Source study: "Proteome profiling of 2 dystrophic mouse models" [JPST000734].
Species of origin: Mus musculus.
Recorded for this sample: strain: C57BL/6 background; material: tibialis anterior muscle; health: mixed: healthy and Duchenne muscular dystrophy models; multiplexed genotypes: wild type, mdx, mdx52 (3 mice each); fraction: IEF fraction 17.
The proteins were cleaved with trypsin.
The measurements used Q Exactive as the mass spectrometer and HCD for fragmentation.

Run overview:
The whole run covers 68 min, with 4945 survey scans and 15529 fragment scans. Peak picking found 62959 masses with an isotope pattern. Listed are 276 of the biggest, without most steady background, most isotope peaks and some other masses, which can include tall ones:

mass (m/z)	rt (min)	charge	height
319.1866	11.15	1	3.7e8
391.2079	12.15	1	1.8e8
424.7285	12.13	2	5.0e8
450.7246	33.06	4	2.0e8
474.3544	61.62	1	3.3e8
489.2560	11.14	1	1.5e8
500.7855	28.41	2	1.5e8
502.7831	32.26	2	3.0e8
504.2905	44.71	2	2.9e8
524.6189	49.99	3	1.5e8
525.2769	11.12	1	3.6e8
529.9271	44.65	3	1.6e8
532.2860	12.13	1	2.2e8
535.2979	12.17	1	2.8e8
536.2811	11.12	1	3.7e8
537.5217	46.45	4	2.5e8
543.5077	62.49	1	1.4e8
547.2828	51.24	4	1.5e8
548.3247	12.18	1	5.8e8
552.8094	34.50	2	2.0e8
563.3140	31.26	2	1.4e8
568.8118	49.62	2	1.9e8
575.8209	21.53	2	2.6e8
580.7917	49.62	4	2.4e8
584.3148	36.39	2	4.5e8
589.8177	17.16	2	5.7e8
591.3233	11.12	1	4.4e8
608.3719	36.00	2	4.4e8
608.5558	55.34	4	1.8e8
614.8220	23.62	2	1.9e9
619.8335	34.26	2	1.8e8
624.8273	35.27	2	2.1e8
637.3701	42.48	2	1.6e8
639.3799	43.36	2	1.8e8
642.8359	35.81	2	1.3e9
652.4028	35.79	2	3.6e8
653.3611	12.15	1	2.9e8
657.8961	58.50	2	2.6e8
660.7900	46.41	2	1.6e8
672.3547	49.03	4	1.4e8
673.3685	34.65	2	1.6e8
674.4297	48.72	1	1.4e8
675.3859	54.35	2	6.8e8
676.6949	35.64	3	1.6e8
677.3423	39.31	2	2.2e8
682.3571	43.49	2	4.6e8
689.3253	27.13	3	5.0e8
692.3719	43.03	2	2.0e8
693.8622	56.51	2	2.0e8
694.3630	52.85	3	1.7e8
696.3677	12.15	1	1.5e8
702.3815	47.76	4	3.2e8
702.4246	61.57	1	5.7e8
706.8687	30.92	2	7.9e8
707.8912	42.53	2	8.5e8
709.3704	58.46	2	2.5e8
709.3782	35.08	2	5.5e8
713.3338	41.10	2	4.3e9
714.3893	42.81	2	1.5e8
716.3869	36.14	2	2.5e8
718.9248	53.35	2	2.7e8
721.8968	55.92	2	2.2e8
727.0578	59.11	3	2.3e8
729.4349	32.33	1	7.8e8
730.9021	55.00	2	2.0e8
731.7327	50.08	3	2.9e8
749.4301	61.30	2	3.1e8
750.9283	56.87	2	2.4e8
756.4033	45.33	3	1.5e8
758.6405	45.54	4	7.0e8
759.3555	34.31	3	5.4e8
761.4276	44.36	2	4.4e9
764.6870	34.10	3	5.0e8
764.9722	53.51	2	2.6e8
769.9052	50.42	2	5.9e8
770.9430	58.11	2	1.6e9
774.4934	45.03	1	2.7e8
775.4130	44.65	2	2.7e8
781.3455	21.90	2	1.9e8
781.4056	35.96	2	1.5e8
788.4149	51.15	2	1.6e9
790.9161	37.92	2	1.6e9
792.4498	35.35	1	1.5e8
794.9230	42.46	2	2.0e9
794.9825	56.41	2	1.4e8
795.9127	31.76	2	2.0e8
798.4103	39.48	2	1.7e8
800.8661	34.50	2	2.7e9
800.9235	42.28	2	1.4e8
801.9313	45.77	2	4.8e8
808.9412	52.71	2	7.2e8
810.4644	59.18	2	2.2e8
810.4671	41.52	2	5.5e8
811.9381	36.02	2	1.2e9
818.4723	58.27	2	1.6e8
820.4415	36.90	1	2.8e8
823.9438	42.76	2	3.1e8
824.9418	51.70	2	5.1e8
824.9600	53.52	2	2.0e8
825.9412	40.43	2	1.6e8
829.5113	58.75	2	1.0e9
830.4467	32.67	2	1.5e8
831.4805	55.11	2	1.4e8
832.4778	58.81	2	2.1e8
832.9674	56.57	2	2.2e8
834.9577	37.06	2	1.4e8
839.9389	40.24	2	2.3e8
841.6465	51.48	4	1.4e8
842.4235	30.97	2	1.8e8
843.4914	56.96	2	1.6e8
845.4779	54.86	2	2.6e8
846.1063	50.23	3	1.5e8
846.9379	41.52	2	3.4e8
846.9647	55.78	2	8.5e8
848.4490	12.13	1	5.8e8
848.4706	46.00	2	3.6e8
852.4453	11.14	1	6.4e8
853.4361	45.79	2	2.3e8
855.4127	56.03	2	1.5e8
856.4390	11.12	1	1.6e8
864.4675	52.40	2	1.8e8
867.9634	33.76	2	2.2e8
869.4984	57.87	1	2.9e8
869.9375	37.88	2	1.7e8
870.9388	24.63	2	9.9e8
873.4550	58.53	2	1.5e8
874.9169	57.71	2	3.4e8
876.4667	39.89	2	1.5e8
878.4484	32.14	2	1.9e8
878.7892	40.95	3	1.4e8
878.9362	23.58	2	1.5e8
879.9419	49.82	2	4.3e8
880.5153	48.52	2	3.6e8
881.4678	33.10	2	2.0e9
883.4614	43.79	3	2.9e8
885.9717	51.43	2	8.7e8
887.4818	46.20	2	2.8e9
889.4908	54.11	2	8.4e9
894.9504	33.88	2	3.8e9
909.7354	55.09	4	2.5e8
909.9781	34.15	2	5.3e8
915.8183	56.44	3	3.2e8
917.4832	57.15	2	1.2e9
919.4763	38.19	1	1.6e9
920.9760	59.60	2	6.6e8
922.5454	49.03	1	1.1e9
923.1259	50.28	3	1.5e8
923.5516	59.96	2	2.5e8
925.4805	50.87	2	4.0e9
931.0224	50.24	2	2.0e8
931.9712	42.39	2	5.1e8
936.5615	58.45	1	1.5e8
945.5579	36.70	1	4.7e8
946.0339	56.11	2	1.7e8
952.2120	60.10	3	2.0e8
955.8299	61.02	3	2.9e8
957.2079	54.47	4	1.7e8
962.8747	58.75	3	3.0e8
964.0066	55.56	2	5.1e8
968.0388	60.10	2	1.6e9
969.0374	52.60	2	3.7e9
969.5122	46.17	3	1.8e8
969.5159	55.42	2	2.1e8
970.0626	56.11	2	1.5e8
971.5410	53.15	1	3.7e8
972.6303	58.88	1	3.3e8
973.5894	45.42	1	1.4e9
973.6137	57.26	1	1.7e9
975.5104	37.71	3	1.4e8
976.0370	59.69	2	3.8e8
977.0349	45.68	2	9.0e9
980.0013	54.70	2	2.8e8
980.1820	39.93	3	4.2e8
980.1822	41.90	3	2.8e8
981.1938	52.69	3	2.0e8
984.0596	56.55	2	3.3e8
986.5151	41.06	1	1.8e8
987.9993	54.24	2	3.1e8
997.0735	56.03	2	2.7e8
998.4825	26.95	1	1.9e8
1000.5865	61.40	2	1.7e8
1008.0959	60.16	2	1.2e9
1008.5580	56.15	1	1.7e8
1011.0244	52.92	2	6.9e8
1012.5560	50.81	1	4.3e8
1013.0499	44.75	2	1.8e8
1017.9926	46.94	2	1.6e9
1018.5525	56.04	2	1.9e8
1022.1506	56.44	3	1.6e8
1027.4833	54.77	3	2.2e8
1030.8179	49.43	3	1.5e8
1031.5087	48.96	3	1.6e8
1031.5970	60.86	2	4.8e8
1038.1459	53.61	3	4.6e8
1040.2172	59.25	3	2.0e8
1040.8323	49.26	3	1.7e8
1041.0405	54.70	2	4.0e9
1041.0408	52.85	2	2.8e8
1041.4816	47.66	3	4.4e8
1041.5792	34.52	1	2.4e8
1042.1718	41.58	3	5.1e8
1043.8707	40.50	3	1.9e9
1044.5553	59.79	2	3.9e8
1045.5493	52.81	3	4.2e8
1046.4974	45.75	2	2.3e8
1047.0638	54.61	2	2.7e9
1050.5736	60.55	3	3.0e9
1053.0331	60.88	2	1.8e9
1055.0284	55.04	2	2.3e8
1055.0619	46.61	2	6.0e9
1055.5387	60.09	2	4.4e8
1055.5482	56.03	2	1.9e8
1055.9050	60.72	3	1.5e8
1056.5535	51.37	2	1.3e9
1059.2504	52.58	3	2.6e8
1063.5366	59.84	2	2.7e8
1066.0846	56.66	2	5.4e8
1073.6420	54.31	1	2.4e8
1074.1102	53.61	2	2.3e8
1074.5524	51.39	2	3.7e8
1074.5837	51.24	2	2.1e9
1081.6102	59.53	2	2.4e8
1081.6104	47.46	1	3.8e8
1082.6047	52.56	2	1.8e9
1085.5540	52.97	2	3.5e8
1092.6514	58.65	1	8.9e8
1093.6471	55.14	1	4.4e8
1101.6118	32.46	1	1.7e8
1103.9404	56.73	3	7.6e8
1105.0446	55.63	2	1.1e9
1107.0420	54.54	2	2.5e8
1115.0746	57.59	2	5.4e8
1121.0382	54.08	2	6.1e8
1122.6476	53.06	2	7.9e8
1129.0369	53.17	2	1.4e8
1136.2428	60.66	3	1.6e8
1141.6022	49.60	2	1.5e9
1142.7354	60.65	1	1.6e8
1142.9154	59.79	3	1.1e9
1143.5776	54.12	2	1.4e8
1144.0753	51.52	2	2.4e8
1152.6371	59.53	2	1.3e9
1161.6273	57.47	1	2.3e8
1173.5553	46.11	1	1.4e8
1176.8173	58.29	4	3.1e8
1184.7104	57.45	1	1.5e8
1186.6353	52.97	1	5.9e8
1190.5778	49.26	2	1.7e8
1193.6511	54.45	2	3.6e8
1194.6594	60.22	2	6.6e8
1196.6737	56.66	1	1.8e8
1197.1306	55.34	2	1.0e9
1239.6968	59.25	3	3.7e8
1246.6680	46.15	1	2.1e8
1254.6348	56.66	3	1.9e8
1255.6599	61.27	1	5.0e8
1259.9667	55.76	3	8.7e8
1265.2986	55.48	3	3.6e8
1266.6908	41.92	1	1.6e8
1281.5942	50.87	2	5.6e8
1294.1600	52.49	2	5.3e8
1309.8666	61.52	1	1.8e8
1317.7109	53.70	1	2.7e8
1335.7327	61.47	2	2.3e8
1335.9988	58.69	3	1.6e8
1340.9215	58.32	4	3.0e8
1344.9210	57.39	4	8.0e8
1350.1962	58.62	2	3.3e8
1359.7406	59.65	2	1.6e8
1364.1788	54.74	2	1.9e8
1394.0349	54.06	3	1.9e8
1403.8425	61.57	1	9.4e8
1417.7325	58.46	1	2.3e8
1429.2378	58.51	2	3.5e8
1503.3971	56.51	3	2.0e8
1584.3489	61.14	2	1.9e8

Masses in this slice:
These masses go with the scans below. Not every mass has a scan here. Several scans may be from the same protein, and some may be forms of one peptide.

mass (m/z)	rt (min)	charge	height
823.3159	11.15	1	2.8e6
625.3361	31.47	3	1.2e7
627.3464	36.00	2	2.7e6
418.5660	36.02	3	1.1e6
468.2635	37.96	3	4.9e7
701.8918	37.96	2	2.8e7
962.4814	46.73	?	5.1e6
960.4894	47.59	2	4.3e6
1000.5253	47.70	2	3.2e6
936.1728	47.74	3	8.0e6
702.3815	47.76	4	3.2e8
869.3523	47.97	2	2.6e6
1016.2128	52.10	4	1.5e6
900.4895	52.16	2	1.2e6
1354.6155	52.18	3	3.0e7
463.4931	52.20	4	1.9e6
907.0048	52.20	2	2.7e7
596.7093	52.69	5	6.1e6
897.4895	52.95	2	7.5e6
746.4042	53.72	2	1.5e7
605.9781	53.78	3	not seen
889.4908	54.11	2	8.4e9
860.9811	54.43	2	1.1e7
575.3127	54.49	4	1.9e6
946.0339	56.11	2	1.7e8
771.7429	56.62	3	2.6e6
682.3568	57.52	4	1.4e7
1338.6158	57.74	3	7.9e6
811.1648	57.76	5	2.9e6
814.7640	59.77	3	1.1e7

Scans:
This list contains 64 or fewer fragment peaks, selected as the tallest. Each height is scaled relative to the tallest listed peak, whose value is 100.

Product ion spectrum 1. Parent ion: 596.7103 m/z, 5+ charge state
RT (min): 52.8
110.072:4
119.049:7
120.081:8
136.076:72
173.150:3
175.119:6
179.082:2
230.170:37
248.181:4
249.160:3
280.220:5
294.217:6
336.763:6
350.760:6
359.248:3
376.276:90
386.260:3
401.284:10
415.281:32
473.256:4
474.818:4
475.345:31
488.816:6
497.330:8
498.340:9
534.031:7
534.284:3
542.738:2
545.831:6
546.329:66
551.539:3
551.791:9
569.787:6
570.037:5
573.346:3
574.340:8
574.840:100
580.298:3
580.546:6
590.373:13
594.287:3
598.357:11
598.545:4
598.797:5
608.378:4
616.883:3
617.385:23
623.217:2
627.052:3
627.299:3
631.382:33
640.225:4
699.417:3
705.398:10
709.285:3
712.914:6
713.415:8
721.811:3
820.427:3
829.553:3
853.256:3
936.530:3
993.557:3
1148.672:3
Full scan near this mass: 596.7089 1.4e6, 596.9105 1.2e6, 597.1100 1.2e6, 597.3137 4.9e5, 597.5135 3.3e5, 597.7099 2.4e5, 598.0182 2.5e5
Top hit: [+229.1629]-K[+229.1629]LEFDGLYITEQPEDDDVK[+229.1629] and a potassium ion in place of a proton (+37.956 Da), position not fixed by the fragments (prob. 90%)
Protein: Ryanodine receptor 1 (Ryr1, E9PZQ0)
Peak identities: y1 376.276; y2 475.345; y3 590.373; y4 705.398; y5 820.427; y7^2 542.738; y10^2 721.811; b1^2 294.217; b2^2 350.760; b3 829.553; b3^2 415.281; b4^2 488.816; b5^2 546.329; b6 1148.672; b6^2 574.840; b7^2 631.382; b8^2 712.914; y1-NH3 359.248; y3-NH3 573.346; immonium F 120.081; immonium Y 136.076; whole tag 230.170; b8^2 isotope 713.415

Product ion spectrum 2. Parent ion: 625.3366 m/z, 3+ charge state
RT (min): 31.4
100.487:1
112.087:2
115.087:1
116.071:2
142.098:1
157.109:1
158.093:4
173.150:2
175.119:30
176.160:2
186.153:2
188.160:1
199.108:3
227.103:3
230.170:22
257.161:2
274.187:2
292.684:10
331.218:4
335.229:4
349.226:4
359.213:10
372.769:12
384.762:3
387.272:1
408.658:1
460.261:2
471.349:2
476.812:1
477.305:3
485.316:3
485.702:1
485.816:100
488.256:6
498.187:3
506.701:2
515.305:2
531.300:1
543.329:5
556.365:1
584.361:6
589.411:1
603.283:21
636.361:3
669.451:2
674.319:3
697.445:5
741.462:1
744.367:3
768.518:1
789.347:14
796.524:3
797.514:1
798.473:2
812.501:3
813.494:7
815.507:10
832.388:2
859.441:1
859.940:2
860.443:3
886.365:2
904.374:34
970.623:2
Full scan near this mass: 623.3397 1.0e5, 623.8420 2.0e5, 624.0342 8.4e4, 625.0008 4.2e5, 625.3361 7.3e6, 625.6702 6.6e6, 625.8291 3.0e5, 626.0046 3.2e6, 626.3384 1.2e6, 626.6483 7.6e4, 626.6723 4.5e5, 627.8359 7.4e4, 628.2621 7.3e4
Top hit: [+229.1629]-EEDADDPEK[+229.1629]IVR (prob. 99%)
Protein: Ryanodine receptor 1 (Ryr1, E9PZQ0)
Peak identities: y1 175.119; y2 274.187; y3 387.272; y4^2 372.769; y6 970.623; y6^2 485.816; y7^2 543.329; y9^2 636.361; b1 359.213; b2 488.256; b3 603.283; b4 674.319; b5 789.347; b6 904.374; b9^2 744.367; y1-H2O 157.109; y1-NH3 158.093; y2-NH3 257.161; y6-H2O^2 476.812; y6-NH3^2 477.305; b6-H2O 886.365; a1 331.218; a2 460.261; internal PE-CO 199.108; internal PE 227.103; internal K[+229.1629]I 471.349; internal PEK[+229.1629] 584.361; internal PEK[+229.1629]I 697.445; immonium R-NH3 112.087; whole tag 230.170

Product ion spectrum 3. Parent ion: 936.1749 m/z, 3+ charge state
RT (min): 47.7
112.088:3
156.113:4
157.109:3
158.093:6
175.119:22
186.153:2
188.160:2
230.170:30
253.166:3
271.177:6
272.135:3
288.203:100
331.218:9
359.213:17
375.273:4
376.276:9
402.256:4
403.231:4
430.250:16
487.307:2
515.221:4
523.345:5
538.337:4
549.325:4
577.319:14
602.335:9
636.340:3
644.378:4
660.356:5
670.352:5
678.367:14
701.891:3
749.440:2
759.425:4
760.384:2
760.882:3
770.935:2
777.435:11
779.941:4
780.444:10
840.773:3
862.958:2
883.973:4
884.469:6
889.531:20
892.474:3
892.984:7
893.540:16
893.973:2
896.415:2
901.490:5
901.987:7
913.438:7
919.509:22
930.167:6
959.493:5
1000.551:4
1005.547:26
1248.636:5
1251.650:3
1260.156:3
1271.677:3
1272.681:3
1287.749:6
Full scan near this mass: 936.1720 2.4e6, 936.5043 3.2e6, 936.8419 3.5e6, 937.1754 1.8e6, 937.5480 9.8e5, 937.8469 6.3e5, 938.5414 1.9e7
Top hit: [+229.1629]-EAFTVIDQN[+0.9840]RDGIIDK[+229.1629]EDLR (prob. 95%)
Protein: Myosin regulatory light chain 11 (Myl11, P97457)
Peak identities: y1 175.119; y2 288.203; y3 403.231; y5 889.531; y9 1287.749; y9^2 644.378; y10^2 701.891; y11^2 779.941; y13^2 901.490; b1 359.213; b2 430.250; b3 577.319; b4 678.367; b5 777.435; b7 1005.547; b9 1248.636; b11^2 760.384; b14^2 901.987; b15^2 959.493; b18^2 1260.156; y1-H2O 157.109; y1-NH3 158.093; y2-NH3 271.177; y11-H2O^2 770.935; y13-H2O^2 892.474; b4-H2O 660.356; b5-H2O 759.425; b18-NH3^2 1251.650; a1 331.218; a2 402.256; a3 549.325; a5 749.440; precursor-H2O^3 930.167; internal N[+0.9840]R 272.135; internal K[+229.1629]E 487.307; internal DQN[+0.9840]R 515.221; internal DK[+229.1629]E 602.335; immonium R-NH3 112.088; whole tag 230.170; b11^2 isotope 760.882

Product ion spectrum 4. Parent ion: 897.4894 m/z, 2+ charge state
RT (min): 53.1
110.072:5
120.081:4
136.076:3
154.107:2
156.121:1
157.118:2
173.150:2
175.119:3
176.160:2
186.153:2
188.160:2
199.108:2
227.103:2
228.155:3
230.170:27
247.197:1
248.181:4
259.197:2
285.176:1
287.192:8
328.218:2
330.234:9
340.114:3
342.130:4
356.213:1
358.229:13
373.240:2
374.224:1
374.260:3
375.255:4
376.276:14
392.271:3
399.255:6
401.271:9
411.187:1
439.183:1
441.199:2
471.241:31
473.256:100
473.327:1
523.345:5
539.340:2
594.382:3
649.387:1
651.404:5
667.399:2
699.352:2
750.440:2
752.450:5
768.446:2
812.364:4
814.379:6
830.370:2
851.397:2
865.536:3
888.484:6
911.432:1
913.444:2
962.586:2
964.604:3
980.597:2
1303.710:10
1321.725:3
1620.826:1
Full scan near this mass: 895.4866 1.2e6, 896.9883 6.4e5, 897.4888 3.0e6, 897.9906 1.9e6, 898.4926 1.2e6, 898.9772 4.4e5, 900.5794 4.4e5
Top hit: unidentified

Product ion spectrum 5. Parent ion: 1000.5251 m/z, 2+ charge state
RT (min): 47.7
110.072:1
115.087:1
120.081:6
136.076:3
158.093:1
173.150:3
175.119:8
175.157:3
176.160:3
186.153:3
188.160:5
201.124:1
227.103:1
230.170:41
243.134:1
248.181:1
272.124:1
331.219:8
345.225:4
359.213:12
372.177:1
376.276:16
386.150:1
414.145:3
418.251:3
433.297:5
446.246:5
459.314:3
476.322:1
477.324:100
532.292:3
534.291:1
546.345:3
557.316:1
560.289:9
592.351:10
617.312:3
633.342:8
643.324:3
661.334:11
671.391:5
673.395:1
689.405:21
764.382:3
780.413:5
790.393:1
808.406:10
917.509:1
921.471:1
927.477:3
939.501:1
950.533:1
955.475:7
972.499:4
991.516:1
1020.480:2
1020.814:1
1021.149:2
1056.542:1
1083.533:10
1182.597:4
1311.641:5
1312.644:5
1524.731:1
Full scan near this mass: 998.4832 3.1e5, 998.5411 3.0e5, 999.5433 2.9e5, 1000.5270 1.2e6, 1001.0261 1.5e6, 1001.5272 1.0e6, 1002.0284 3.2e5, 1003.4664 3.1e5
Top hit: [+229.1629]-ESNTFFQVEPN[+0.9840]TK[+229.1629] (prob. 99%)
Protein: Ryanodine receptor 1 (Ryr1, E9PZQ0)
Peak identities: y1 376.276; y2 477.324; y3 592.351; y4 689.405; y6 917.509; b1 359.213; b2 446.246; b3 560.289; b4 661.334; b5 808.406; b6 955.475; b7 1083.533; b8 1182.597; b9 1311.641; y2-H2O 459.314; y4-H2O 671.391; b4-H2O 643.324; b5-H2O 790.393; a1 331.219; a2 418.251; a3 532.292; a4 633.342; a5 780.413; a6 927.477; precursor-H2O^2 991.516; internal EP 227.103; immonium F 120.081; whole tag 230.170; b9 isotope 1312.644

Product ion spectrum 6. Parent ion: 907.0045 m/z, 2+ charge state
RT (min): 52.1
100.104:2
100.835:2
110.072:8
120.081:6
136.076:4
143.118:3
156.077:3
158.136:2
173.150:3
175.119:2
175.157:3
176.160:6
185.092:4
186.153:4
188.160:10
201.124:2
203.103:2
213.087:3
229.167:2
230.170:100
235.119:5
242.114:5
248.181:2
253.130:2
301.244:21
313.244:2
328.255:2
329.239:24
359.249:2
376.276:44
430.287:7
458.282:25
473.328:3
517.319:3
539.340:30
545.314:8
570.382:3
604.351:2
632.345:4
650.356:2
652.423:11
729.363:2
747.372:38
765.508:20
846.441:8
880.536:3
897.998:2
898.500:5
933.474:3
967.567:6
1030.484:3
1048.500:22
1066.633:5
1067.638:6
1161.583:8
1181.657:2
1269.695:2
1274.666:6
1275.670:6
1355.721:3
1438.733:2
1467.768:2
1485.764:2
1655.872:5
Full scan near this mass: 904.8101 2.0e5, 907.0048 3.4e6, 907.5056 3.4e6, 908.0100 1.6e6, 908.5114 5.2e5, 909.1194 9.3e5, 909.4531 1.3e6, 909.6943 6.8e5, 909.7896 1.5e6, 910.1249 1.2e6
Top hit: [+229.1629]-VESSDVSDLLYK[+229.1629] (prob. 99%)
Protein: Proteasome subunit beta type-8 (Psmb8, P28063)
Peak identities: y1 376.276; y2 539.340; y3 652.423; y4 765.508; y5 880.536; y6 967.567; y7 1066.633; y8 1181.657; y10 1355.721; b1 329.239; b2 458.282; b3 545.314; b4 632.345; b5 747.372; b6 846.441; b7 933.474; b8 1048.500; b9 1161.583; b10 1274.666; y1-NH3 359.249; b5-H2O 729.363; b8-H2O 1030.484; a1 301.244; a2 430.287; a3 517.319; a4 604.351; precursor-H2O^2 897.998; immonium Y 136.076; whole tag 230.170; y7 isotope 1067.638; b10 isotope 1275.670

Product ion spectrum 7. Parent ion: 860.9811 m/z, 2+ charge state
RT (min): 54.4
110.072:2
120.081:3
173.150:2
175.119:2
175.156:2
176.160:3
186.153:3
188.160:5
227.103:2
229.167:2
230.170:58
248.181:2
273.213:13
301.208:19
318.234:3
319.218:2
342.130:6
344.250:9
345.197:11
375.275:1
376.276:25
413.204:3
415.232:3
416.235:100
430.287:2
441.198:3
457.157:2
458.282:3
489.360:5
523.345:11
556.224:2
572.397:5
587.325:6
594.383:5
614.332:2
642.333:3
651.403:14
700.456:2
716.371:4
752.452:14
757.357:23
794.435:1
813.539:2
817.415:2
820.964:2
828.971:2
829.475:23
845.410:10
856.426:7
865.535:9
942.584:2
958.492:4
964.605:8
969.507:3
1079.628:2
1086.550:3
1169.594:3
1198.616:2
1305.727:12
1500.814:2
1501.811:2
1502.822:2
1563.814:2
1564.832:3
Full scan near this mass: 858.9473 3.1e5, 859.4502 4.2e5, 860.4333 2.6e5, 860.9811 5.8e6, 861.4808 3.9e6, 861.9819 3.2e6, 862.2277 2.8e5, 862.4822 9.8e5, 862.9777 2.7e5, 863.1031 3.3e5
Top hit: [+229.1629]-ADPEDVITGAFK[+229.1629] (prob. 99%)
Protein: Myosin regulatory light chain 11 (Myl11, P97457)
Peak identities: y1 376.276; y2 523.345; y3 594.383; y4 651.403; y5 752.452; y6 865.535; y7 964.605; y8 1079.628; y10 1305.727; b1 301.208; b2 416.235; b4 642.333; b5 757.357; b6 856.426; b7 969.507; b10 1198.616; a1 273.213; a4 614.332; internal PE 227.103; internal DPE 342.130; internal PEDV 441.198; internal DPED 457.157; immonium F 120.081; whole tag 230.170

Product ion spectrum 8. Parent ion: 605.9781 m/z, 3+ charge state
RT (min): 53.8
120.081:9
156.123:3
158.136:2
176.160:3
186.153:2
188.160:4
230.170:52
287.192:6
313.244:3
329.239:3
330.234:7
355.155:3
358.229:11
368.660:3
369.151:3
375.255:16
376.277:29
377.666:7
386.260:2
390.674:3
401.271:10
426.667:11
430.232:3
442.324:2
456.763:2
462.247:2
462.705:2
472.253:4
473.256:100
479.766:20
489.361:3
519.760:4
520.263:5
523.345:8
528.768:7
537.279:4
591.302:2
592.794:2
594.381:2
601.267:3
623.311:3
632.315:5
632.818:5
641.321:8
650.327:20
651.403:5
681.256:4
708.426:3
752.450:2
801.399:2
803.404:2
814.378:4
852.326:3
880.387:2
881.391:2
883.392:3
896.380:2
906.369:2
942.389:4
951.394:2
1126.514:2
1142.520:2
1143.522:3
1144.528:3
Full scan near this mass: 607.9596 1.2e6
Compared with scan 7, this peptide measures about 94.96 Da heavier. Shared peaks include that scan's y1, y2, y3, y4 and y5. Moved by the same mass: scan 7's b5 to 852.326 (b6 here), b6 to 951.394 (b7 here).
Top hit: [+229.1629]-GADPEDVITGAFK[+229.1629], carrying a calcium ion in place of two protons (+37.947 Da) at an undetermined site (prob. 90%)
Protein: Myosin regulatory light chain 11 (Myl11, P97457)
Peak identities: y1 376.277; y2 523.345; y3 594.381; y4 651.403; y5 752.450; b1 287.192; b2 358.229; b3 473.256; b6 852.326; b7 951.394; a2 330.234; immonium F 120.081; whole tag 230.170

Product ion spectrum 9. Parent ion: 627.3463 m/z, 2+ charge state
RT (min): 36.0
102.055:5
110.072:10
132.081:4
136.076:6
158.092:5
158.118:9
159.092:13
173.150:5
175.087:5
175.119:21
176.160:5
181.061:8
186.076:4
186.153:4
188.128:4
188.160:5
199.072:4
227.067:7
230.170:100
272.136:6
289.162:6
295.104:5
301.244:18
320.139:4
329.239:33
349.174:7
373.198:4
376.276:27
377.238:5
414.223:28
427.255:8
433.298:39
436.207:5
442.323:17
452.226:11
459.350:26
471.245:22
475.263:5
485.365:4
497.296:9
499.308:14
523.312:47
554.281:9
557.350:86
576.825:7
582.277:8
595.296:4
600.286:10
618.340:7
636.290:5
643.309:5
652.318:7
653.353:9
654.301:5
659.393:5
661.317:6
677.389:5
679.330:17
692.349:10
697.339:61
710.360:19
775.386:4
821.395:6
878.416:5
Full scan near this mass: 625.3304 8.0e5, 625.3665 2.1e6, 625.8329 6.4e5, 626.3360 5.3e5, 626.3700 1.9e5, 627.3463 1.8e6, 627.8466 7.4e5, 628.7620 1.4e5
Top hit: [+229.1629]-VLDPEGK[+229.1629] and a calcium ion in place of two protons (+37.947 Da), position not fixed by the fragments (prob. 90%)
Protein: Myosin regulatory light chain 11 (Myl11, P97457) (or a close relative)
Peak identities: y1 376.276; y2 433.298; y3 600.286; y4 697.339; y4^2 349.174; b1 329.239; b2 442.323; b3 557.350; b5 821.395; b6 878.416; y3-H2O 582.277; y4-H2O 679.330; a1 301.244; precursor-H2O^2 618.340; whole tag 230.170

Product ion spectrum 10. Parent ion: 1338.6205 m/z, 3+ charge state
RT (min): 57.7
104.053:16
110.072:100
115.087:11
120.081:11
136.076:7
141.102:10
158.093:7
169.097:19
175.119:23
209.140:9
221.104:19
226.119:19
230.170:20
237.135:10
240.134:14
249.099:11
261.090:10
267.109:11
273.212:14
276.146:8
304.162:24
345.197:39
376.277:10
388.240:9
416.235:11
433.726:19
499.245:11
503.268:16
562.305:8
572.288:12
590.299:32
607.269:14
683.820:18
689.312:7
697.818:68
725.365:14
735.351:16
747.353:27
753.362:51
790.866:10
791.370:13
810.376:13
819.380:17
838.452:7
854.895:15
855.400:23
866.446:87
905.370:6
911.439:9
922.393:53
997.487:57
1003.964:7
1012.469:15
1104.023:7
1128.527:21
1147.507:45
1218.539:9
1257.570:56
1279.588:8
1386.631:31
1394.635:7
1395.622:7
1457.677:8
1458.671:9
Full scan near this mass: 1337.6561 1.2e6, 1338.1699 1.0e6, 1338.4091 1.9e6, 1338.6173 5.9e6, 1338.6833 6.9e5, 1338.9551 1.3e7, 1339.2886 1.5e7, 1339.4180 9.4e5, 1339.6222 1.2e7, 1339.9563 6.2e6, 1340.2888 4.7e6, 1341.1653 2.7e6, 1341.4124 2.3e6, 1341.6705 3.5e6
Top hit: [+229.1629]-DASSYLMMEHVSGALSDLSFGEAPAAPQPSMSSEER (prob. 99%)
Protein: Glycogenin-1 (Gyg1, Q9R062)
Peak identities: y1 175.119; y2 304.162; y5 607.269; y8 922.393; y10 1147.507; y11 1218.539; y13 1386.631; y14 1457.677; b1 345.197; b2 416.235; b3 503.268; b4 590.299; b5 753.362; b6 866.446; b7 997.487; b8 1128.527; b9 1257.570; b10 1394.635; b10^2 697.818; b11^2 747.353; b12^2 790.866; b13^2 819.380; b14^2 854.895; b15^2 911.439; b17^2 1012.469; y1-NH3 158.093; y8-NH3 905.370; b4-H2O 572.288; b5-H2O 735.351; b13-H2O^2 810.376; a2 388.240; a4 562.305; a5 725.365; a6 838.452; internal AP-CO 141.102; internal AP 169.097; internal HV-CO 209.140; internal PQ 226.119; internal HV 237.135; internal APA 240.134; internal EH-H2O 249.099; internal ME 261.090; internal EH 267.109; immonium M 104.053; immonium H 110.072; immonium F 120.081; immonium Y 136.076; whole tag 230.170; b12^2 isotope 791.370; b14^2 isotope 855.400; y14 isotope 1458.671

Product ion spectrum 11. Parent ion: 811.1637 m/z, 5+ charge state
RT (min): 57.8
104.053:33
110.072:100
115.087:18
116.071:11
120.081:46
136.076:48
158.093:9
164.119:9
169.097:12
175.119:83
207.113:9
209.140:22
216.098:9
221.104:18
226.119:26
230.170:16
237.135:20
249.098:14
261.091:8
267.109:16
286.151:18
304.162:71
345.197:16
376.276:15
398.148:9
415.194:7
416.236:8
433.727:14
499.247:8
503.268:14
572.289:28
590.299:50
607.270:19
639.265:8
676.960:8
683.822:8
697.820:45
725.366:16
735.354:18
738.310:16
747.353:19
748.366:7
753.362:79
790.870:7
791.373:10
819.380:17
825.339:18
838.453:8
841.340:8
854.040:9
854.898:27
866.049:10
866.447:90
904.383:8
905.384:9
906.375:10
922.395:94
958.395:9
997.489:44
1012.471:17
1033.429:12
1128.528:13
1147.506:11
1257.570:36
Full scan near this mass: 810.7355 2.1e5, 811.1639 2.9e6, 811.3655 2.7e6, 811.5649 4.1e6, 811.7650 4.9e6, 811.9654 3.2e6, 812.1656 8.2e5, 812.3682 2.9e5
Against scan 10, this peptide measures about 37.94 Da heavier. Recurring here: that scan's b13^2, b14^2, b17^2, y1, y2, y5, y8 and y10.
Top hit: [+229.1629]-DASSYLMMEHVSGALSDLSFGEAPAAPQPSMSSEER with a calcium ion in place of two protons (+37.947 Da); the site is not settled (prob. 90%)
Protein: Glycogenin-1 (Gyg1, Q9R062)
Peak identities: y1 175.119; y2 304.162; y5 607.270; y6 738.310; y7 825.339; y8 922.395; y10 1147.506; y16^2 841.340; y18^2 958.395; b1 345.197; b2 416.236; b3 503.268; b4 590.299; b5 753.362; b6 866.447; b7 997.489; b8 1128.528; b9 1257.570; b10^2 697.820; b11^2 747.353; b12^2 790.870; b13^2 819.380; b14^2 854.898; b17^2 1012.471; y1-NH3 158.093; y2-H2O 286.151; y3-H2O 415.194; y8-H2O 904.383; y9-NH3 1033.429; b4-H2O 572.289; b5-H2O 735.354; a5 725.366; a6 838.453; internal AP 169.097; internal HV-CO 209.140; internal SGA 216.098; internal PQ 226.119; internal HV 237.135; internal EH-H2O 249.098; internal ME 261.091; internal EH 267.109; internal MEH 398.148; immonium M 104.053; immonium H 110.072; immonium F 120.081; immonium Y 136.076; whole tag 230.170; b12^2 isotope 791.373; y8-H2O isotope 905.384

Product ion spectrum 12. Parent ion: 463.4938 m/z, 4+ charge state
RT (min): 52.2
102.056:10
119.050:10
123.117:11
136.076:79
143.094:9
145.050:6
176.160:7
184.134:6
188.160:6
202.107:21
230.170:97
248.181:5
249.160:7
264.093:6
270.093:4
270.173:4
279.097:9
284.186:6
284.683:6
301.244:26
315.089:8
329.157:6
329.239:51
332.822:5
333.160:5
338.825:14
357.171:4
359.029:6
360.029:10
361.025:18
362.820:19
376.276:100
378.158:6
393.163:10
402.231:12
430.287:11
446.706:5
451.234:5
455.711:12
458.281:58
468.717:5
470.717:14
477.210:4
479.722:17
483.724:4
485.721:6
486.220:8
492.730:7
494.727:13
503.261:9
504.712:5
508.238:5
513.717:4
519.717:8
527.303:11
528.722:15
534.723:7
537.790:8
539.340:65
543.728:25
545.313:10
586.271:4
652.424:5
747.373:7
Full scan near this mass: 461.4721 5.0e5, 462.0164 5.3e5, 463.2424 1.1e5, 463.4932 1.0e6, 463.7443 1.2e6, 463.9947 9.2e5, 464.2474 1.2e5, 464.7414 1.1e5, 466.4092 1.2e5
Compared with scan 6, this peptide measures about 37.95 Da heavier. The peaks in common include that scan's b1, b2, b3, b5, y1, y2 and y3.
Top hit: [+229.1629]-VESSDVSDLLYK[+229.1629] with a calcium ion in place of two protons (+37.947 Da); the site is not settled (prob. 90%)
Protein: Proteasome subunit beta type-8 (Psmb8, P28063)
Peak identities: y1 376.276; y2 539.340; y2^2 270.173; y3 652.424; y6^2 503.261; b1 329.239; b2 458.281; b3 545.313; b5 747.373; y5-NH3^2 451.234; b3-H2O 527.303; a1 301.244; a2 430.287; immonium E 102.056; immonium Y 136.076; whole tag 230.170

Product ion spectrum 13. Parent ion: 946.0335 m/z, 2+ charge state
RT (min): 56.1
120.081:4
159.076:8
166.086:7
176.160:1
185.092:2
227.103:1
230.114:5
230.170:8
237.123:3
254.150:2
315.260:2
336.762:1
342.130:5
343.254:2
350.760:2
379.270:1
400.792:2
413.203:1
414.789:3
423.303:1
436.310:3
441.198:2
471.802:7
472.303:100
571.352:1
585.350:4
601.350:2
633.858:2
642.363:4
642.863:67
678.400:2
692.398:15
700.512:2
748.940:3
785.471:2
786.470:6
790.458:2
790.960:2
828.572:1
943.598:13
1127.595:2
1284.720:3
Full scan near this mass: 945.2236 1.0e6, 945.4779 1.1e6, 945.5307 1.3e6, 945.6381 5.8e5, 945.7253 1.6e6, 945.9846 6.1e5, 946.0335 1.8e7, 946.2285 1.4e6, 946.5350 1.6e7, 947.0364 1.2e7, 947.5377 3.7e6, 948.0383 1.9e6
Top hit: [+229.1629]-LK[+229.1629]GADPEDVITGAF (prob. 99%)
Protein: Myosin regulatory light chain 11 (Myl11, P97457)
Peak identities: y1 166.086; y2 237.123; b1 343.254; b2 700.512; b4 828.572; b5 943.598; b7^2 585.350; b8 1284.720; b8^2 642.863; b9^2 692.398; b10^2 748.940; b8-H2O^2 633.858; b11-H2O^2 790.458; a1 315.260; internal TG 159.076; internal PE 227.103; internal TGA 230.114; internal DPE 342.130; internal PEDV 441.198; internal K[+229.1629]GAD 601.350; immonium F 120.081; whole tag 230.170; b11-H2O^2 isotope 790.960

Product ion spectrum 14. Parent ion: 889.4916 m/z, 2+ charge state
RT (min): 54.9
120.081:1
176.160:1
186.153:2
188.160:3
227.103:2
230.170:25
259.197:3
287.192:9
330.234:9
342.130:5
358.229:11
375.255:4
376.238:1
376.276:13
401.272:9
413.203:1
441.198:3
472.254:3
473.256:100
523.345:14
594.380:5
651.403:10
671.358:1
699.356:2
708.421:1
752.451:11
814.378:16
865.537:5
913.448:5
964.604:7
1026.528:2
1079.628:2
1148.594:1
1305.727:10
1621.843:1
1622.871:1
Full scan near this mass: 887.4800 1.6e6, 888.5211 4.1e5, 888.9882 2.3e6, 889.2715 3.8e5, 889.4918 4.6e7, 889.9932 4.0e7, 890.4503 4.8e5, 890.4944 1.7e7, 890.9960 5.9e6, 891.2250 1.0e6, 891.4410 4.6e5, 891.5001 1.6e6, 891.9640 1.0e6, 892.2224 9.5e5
Relative to scan 8, the neutral mass is about 37.94 Da lighter. Shared peaks include that scan's b1, b2, b3, y1, y2, y3, y4 and y5. Shifted by that mass: scan 8's b6 to 814.378, b7 to 913.448.
Top hit: [+229.1629]-GADPEDVITGAFK[+229.1629] (prob. 99%)
Protein: Myosin regulatory light chain 11 (Myl11, P97457)
Peak identities: y1 376.276; y2 523.345; y3 594.380; y4 651.403; y5 752.451; y6 865.537; y7 964.604; y8 1079.628; y10 1305.727; b1 287.192; b2 358.229; b3 473.256; b5 699.356; b6 814.378; b7 913.448; b8 1026.528; a1 259.197; a2 330.234; a5 671.358; internal PE 227.103; internal DPE 342.130; internal PEDV 441.198; immonium F 120.081; whole tag 230.170

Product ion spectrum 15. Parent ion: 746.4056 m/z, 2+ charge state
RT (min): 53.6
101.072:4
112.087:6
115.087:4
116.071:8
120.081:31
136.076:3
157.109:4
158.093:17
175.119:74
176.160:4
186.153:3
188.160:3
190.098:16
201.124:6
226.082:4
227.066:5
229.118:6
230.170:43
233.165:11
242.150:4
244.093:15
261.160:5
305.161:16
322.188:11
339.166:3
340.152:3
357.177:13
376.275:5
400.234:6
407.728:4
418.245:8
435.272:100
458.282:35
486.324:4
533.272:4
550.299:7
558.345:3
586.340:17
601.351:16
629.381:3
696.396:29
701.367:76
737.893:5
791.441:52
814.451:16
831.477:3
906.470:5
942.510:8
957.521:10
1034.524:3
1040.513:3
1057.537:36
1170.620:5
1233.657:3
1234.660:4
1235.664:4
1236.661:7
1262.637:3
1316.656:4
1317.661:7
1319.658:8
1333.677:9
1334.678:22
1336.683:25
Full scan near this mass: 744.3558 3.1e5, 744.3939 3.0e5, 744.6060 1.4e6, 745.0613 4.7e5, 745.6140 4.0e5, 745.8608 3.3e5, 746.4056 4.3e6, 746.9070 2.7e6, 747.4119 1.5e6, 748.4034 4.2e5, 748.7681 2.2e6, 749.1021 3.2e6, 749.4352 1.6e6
Top hit: [+229.1629]-K[+100.0160]QDLQDLFR (prob. 90%)
Protein: Carnitine O-palmitoyltransferase 1, muscle isoform (Cpt1b, Q924X2)
Peak identities: y1 175.119; y2 322.188; y3 435.272; y4 550.299; y6 791.441; y7 906.470; y8 1034.524; b1 458.282; b2 586.340; b3 701.367; b4 814.451; b4^2 407.728; b5 942.510; b6 1057.537; b7 1170.620; y1-H2O 157.109; y1-NH3 158.093; y2-NH3 305.161; y3-NH3 418.245; y4-NH3 533.272; b6-NH3 1040.513; a2 558.345; precursor-NH3^2 737.893; internal DL-CO 201.124; internal DL 229.118; internal LF-CO 233.165; internal LQ 242.150; internal QD 244.093; internal LF 261.160; internal QDL 357.177; immonium Q 101.072; immonium R-NH3 112.087; immonium F 120.081; whole tag 230.170

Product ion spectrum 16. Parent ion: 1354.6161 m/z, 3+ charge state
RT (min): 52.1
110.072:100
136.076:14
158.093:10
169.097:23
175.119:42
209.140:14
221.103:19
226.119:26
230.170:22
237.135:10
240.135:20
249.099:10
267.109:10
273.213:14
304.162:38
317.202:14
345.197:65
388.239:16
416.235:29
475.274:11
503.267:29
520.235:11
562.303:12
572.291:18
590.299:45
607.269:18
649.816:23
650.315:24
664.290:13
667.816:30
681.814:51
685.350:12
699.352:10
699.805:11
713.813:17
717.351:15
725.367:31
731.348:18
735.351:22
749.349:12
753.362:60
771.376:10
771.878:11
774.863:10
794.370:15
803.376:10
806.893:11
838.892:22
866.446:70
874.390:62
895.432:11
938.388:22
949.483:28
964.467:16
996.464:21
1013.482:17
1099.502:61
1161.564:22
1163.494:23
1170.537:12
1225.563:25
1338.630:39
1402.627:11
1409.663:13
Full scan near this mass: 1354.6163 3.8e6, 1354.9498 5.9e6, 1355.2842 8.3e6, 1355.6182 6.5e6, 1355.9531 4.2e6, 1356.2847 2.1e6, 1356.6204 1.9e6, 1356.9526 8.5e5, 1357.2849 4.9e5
Top hit: [+229.1629]-DASSYLMM[+31.9898]EHVSGALSDLSFGEAPAAPQPSM[+15.9949]SSEER (prob. 25%) / [+229.1629]-DASSYLM[+31.9898]MEHVSGALSDLSFGEAPAAPQPSM[+15.9949]SSEER (prob. 15%)
Positional isomers that this scan does not fully resolve.
Protein: Glycogenin-1 (Gyg1, Q9R062), if the peptide is right
Peak identities for the first candidate: y1 175.119; y2 304.162; y4 520.235; y5 607.269; y8 938.388; y10 1163.494; y13 1402.627; y24^2 1225.563; b1 345.197; b2 416.235; b3 503.267; b4 590.299; b5 753.362; b6 866.446; b10^2 713.813; y1-NH3 158.093; y8-CH4SO 874.390; y10-CH4SO 1099.502; y11-CH4SO 1170.537; y13-CH4SO 1338.630; y14-CH4SO 1409.663; b4-H2O 572.291; b5-H2O 735.351; a1 317.202; a2 388.239; a3 475.274; a4 562.303; a5 725.367; internal AP 169.097; internal HV-CO 209.140; internal PQ 226.119; internal HV 237.135; internal APA 240.135; internal EH-H2O 249.099; internal EH 267.109; immonium H 110.072; immonium Y 136.076; whole tag 230.170

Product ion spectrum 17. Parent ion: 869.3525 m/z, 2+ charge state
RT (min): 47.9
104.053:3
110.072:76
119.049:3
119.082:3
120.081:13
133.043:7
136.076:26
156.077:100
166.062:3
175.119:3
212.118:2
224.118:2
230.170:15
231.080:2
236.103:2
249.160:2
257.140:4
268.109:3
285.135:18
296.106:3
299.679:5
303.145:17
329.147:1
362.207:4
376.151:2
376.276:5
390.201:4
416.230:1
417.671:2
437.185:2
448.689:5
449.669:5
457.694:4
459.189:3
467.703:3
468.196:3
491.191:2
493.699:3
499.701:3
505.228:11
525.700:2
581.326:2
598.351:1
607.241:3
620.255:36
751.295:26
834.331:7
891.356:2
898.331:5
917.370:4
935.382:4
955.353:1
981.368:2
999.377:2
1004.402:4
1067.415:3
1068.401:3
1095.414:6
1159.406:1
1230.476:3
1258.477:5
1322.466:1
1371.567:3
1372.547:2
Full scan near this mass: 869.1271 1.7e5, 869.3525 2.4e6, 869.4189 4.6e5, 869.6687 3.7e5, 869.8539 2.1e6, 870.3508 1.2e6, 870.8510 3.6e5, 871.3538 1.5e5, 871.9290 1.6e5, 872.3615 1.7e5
Top hit: [+229.1629]-C[+57.0215]DDMM[+15.9949]TC[+57.0215]YLFH (prob. 99%)
Protein: Ryanodine receptor 1 (Ryr1, E9PZQ0) (or a close relative)
Peak identities: y1 156.077; y2 303.145; y3 416.230; b1 390.201; b2 505.228; b3 620.255; b4 751.295; b5 898.331; b6 999.377; b7 1159.406; b8 1322.466; y2-H2O 285.135; b5-CH4SO 834.331; b6-CH4SO 935.382; b6-H2O 981.368; b7-CH4SO 1095.414; b8-CH4SO 1258.477; b9-CH4SO 1371.567; a1 362.207; internal C[+57.0215]YL 437.185; immonium M 104.053; immonium H 110.072; immonium F 120.081; immonium C(cam) 133.043; immonium Y 136.076; whole tag 230.170

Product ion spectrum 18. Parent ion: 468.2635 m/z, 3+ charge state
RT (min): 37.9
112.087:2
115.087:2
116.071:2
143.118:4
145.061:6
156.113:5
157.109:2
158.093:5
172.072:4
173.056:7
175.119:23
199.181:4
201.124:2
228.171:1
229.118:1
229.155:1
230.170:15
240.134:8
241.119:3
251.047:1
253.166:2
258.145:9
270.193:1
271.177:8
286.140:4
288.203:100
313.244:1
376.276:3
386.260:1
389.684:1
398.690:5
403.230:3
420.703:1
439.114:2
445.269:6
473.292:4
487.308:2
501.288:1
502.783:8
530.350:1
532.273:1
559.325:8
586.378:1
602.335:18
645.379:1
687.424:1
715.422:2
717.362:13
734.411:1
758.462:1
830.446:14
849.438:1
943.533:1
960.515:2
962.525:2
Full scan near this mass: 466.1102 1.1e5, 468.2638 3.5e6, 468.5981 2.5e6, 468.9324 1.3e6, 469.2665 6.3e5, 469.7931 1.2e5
Compared with scan 3, this peptide measures about 1403.73 Da lighter. Recurring here: that scan's y1, y2 and y3.
Top hit: DGIIDK[+229.1629]EDLR (prob. 99%)
Protein: Myosin regulatory light chain 11 (Myl11, P97457)
Peak identities: y1 175.119; y2 288.203; y3 403.230; y4 532.273; y5^2 445.269; y6^2 502.783; y7^2 559.325; b2 173.056; b3 286.140; y1-H2O 157.109; y1-NH3 158.093; y2-H2O 270.193; y2-NH3 271.177; a2 145.061; a3 258.145; internal ID-CO 201.124; internal ID 229.118; internal DK[+229.1629] 473.292; internal K[+229.1629]E 487.308; internal IDK[+229.1629] 586.378; internal DK[+229.1629]E 602.335; internal IDK[+229.1629]E 715.422; internal DK[+229.1629]ED 717.362; immonium R-NH3 112.087; whole tag 230.170

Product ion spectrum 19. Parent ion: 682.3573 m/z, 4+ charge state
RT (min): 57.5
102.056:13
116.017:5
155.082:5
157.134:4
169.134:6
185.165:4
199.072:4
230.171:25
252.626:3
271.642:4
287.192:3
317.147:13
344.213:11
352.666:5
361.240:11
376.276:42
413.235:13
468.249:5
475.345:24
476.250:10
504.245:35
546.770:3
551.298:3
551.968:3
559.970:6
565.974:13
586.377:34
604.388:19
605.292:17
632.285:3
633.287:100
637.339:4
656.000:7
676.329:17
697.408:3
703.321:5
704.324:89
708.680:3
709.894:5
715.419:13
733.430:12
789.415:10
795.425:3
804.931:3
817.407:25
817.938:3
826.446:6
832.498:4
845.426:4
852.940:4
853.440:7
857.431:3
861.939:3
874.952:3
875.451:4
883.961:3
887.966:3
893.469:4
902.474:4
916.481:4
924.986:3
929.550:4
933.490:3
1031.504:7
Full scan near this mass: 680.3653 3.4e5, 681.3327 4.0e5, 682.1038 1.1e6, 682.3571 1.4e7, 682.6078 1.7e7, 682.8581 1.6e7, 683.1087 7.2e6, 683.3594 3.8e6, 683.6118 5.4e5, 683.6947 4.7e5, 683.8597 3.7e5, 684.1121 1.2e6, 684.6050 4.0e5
Top hit: no confident match

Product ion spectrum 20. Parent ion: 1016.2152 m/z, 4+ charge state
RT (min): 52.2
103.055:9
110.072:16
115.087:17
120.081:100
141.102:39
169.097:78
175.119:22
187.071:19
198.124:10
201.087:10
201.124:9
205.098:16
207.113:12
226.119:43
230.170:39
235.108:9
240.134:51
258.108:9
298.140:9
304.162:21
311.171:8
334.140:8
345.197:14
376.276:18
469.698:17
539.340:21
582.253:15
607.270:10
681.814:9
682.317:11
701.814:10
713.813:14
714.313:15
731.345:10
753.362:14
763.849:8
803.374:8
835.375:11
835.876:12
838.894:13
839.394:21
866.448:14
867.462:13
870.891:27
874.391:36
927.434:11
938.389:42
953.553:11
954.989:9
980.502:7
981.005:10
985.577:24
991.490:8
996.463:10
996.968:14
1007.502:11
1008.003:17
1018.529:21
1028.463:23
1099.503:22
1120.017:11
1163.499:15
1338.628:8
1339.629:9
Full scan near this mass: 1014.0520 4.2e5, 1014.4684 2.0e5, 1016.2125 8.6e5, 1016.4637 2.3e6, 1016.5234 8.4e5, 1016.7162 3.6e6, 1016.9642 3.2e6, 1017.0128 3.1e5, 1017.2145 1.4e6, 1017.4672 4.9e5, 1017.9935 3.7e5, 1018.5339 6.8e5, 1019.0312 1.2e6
Top hit: [+229.1629]-DASSYLM[+31.9898]MEHVSGALSDLSFGEAPAAPQPSM[+15.9949]SSEER (prob. 20%) / [+229.1629]-DASSYLMM[+31.9898]EHVSGALSDLSFGEAPAAPQPSM[+15.9949]SSEER (prob. 15%)
Positional isomers that this scan does not fully resolve.
Protein: Glycogenin-1 (Gyg1, Q9R062), if the peptide is right
Peak identities for the first candidate: y1 175.119; y2 304.162; y5 607.270; y8 938.389; y8^2 469.698; y10 1163.499; y10^2 582.253; y13^2 701.814; b1 345.197; b5 753.362; b6 866.448; b10^2 713.813; b13^2 835.375; b14^2 870.891; b15^2 927.434; b17^2 1028.463; y8-CH4SO 874.391; y10-CH4SO 1099.503; y13-CH4SO 1338.628; internal APA 240.134; internal GEA 258.108; internal EAP 298.140; internal APAA 311.171; internal FGE 334.140; immonium H 110.072; immonium F 120.081; whole tag 230.170; b10^2 isotope 714.313; b13^2 isotope 835.876; y13-CH4SO isotope 1339.629

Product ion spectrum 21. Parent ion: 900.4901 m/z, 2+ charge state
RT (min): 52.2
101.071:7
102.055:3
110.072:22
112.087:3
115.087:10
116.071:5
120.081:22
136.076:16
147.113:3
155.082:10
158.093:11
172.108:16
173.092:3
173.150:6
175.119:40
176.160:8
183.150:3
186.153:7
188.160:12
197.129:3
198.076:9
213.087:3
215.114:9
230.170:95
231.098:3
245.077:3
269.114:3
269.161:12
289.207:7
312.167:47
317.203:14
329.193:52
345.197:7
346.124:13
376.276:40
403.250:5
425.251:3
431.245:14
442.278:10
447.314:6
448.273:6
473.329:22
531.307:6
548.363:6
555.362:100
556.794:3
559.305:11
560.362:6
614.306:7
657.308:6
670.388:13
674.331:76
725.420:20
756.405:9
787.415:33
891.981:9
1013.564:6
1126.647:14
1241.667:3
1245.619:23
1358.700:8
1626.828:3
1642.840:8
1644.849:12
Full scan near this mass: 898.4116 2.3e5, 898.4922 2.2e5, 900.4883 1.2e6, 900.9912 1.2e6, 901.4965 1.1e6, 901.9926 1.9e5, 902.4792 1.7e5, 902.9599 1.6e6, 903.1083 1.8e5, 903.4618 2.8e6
Top hit: [+229.1629]-SNQDLITEN[+0.9840]LLPGR (prob. 99%)
Protein: Ryanodine receptor 1 (Ryr1, E9PZQ0)
Peak identities: y1 175.119; y3 329.193; y4 442.278; y5 555.362; y6 670.388; y9 1013.564; y10 1126.647; y11 1241.667; b1 317.203; b2 431.245; b3 559.305; b4 674.331; b5 787.415; b9 1245.619; b10 1358.700; y1-NH3 158.093; y2-NH3 215.114; y3-NH3 312.167; y4-NH3 425.251; b4-NH3 657.308; a1 289.207; a2 403.250; a3 531.307; precursor-NH3^2 891.981; internal PG 155.082; internal TE-H2O 213.087; internal TE 231.098; internal EN[+0.9840] 245.077; internal TEN[+0.9840] 346.124; immonium Q 101.071; immonium E 102.055; immonium R-NH3 112.087; whole tag 230.170

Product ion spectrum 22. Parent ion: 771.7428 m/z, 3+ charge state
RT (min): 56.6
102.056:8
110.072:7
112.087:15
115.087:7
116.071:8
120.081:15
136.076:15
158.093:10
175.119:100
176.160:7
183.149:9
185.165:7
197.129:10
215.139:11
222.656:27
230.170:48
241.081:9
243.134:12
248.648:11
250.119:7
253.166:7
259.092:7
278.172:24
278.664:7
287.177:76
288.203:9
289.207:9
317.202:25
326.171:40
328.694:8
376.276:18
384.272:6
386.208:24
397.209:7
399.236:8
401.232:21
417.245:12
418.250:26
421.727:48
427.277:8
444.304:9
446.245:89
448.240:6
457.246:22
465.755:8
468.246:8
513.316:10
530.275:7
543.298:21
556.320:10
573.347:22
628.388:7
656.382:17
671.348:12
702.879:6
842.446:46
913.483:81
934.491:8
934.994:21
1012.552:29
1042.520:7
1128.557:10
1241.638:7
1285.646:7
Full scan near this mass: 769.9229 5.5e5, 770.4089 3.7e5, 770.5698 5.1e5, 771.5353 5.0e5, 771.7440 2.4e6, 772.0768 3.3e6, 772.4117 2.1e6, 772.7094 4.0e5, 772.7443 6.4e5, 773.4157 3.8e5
Top hit: [+229.1629]-SEPLDAAVIEEELDELRR (prob. 99%)
Protein: Nesprin-1 (Syne1, Q6ZWR6)
Peak identities: y1 175.119; y3 444.304; y3^2 222.656; y4 573.347; y4^2 287.177; y6^2 401.232; y7^2 465.755; y8^2 530.275; y16^2 934.491; b1 317.202; b2 446.245; b3 543.298; b4 656.382; b6 842.446; b7 913.483; b8 1012.552; y1-NH3 158.093; y3-NH3 427.277; y4-NH3 556.320; y4-H2O^2 278.172; y4-NH3^2 278.664; y5-NH3 671.348; y8-NH3 1042.520; a1 289.207; a2 418.250; a4 628.388; internal IE-CO 215.139; internal EE-H2O 241.081; internal IE 243.134; internal EE 259.092; internal PLD 326.171; internal PLDA 397.209; internal ELR 399.236; internal PLDAA 468.246; immonium E 102.056; immonium R-NH3 112.087; whole tag 230.170

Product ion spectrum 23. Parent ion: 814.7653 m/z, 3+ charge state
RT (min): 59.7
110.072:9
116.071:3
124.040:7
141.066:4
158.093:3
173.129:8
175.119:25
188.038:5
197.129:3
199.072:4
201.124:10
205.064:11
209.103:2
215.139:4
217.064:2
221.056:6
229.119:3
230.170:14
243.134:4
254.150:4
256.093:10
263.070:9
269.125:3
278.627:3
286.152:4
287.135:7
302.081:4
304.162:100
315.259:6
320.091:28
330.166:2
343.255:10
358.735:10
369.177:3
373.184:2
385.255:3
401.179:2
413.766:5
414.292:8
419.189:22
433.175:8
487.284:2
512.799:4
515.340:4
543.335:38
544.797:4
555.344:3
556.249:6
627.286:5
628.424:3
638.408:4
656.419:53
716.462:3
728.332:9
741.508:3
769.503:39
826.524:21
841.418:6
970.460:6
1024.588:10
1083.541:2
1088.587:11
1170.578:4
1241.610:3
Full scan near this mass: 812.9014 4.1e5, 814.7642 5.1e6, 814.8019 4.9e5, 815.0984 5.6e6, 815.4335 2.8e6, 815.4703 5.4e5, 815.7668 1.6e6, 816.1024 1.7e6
Top hit: [+229.1629]-IAELLGM[+15.9949]DLASLEITAHN[+0.9840]ER (prob. 99%)
Protein: Ryanodine receptor 1 (Ryr1, E9PZQ0)
Peak identities: y1 175.119; y2 304.162; y3 419.189; y4 556.249; y4^2 278.627; y5 627.286; y6 728.332; y7 841.418; y8 970.460; y9 1083.541; y10 1170.578; y11 1241.610; b1 343.255; b2 414.292; b3 543.335; b4 656.419; b5 769.503; b6 826.524; b8 1088.587; y1-NH3 158.093; y2-H2O 286.152; y2-NH3 287.135; y3-H2O 401.179; b4-H2O 638.408; b8-CH4SO 1024.588; a1 315.259; a3 515.340; a4 628.424; a5 741.508; internal SL-CO 173.129; internal IT-H2O 197.129; internal SL 201.124; internal GM[+15.9949] 205.064; internal AH 209.103; internal IT 215.139; internal DL 229.119; internal EL 243.134; internal M[+15.9949]D 263.070; internal GM[+15.9949]D 320.091; internal SLE 330.166; internal LGM[+15.9949]D 433.175; immonium H 110.072; whole tag 230.170

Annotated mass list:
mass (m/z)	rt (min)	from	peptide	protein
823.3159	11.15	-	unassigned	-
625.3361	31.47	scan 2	[+229.1629]-EEDADDPEK[+229.1629]IVR	Ryr1
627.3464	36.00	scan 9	[+229.1629]-VLDPEGK[+229.1629] with a calcium ion in place of two protons (+37.947 Da) (unlocalised)	Myl11 (or a close relative)
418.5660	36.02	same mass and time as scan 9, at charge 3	[+229.1629]-VLDPEGK[+229.1629], carrying a calcium ion in place of two protons (+37.947 Da) at an undetermined site	Myl11 (or a close relative)
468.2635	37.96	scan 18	DGIIDK[+229.1629]EDLR	Myl11
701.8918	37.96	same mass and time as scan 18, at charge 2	DGIIDK[+229.1629]EDLR	Myl11
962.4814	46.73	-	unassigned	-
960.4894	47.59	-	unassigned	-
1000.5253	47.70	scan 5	[+229.1629]-ESNTFFQVEPN[+0.9840]TK[+229.1629]	Ryr1
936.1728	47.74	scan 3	[+229.1629]-EAFTVIDQN[+0.9840]RDGIIDK[+229.1629]EDLR	Myl11
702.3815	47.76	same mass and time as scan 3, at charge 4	[+229.1629]-EAFTVIDQN[+0.9840]RDGIIDK[+229.1629]EDLR	Myl11
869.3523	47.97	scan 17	[+229.1629]-C[+57.0215]DDMM[+15.9949]TC[+57.0215]YLFH	Ryr1 (or a close relative)
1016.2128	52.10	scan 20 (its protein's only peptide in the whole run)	[+229.1629]-DASSYLM[+31.9898]MEHVSGALSDLSFGEAPAAPQPSM[+15.9949]SSEER (only a guess)	Gyg1, if the peptide is right (rests on one peptide)
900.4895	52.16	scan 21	[+229.1629]-SNQDLITEN[+0.9840]LLPGR	Ryr1
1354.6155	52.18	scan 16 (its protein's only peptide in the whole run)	[+229.1629]-DASSYLMM[+31.9898]EHVSGALSDLSFGEAPAAPQPSM[+15.9949]SSEER (only a guess)	Gyg1, if the peptide is right (rests on one peptide)
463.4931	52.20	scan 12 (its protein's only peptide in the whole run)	[+229.1629]-VESSDVSDLLYK[+229.1629], carrying a calcium ion in place of two protons (+37.947 Da) at an undetermined site	Psmb8 (rests on one peptide)
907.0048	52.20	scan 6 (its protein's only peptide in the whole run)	[+229.1629]-VESSDVSDLLYK[+229.1629]	Psmb8 (rests on one peptide)
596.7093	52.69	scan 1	[+229.1629]-K[+229.1629]LEFDGLYITEQPEDDDVK[+229.1629] with a potassium ion in place of a proton (+37.956 Da); the site is not settled	Ryr1
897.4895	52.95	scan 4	unassigned	-
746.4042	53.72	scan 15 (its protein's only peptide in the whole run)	[+229.1629]-K[+100.0160]QDLQDLFR	Cpt1b (rests on one peptide)
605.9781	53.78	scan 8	[+229.1629]-GADPEDVITGAFK[+229.1629] + a calcium ion in place of two protons (+37.947 Da) (site open)	Myl11
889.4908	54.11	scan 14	[+229.1629]-GADPEDVITGAFK[+229.1629]	Myl11
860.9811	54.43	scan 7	[+229.1629]-ADPEDVITGAFK[+229.1629]	Myl11
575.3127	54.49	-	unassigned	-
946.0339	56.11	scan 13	[+229.1629]-LK[+229.1629]GADPEDVITGAF	Myl11
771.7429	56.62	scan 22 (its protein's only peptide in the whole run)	[+229.1629]-SEPLDAAVIEEELDELRR	Syne1 (rests on one peptide)
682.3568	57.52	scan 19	unassigned	-
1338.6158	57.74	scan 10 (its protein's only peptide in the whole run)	[+229.1629]-DASSYLMMEHVSGALSDLSFGEAPAAPQPSMSSEER	Gyg1 (rests on one peptide)
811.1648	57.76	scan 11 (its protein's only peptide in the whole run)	[+229.1629]-DASSYLMMEHVSGALSDLSFGEAPAAPQPSMSSEER plus a calcium ion in place of two protons (+37.947 Da), site not determined	Gyg1 (rests on one peptide)
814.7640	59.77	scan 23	[+229.1629]-IAELLGM[+15.9949]DLASLEITAHN[+0.9840]ER	Ryr1

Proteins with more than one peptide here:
- Scans 1, 2, 5, 17, 21 and 23: 6 peptides of Ryanodine receptor 1 (Ryr1, E9PZQ0). These scans cover residues 617-630, 1536-1548, 3584-3595, 4678-4696, 4735-4754 and 4874-4884 of its 5035 residues. 1 of the peptides could also come from a close relative.
- Scans 3, 7, 8, 9, 13, 14 and 18: 6 peptides of Myosin regulatory light chain 11 (Myl11, P97457). These scans cover residues 32-51 and 91-112 of its 169 residues. 1 of the peptides could also come from a close relative.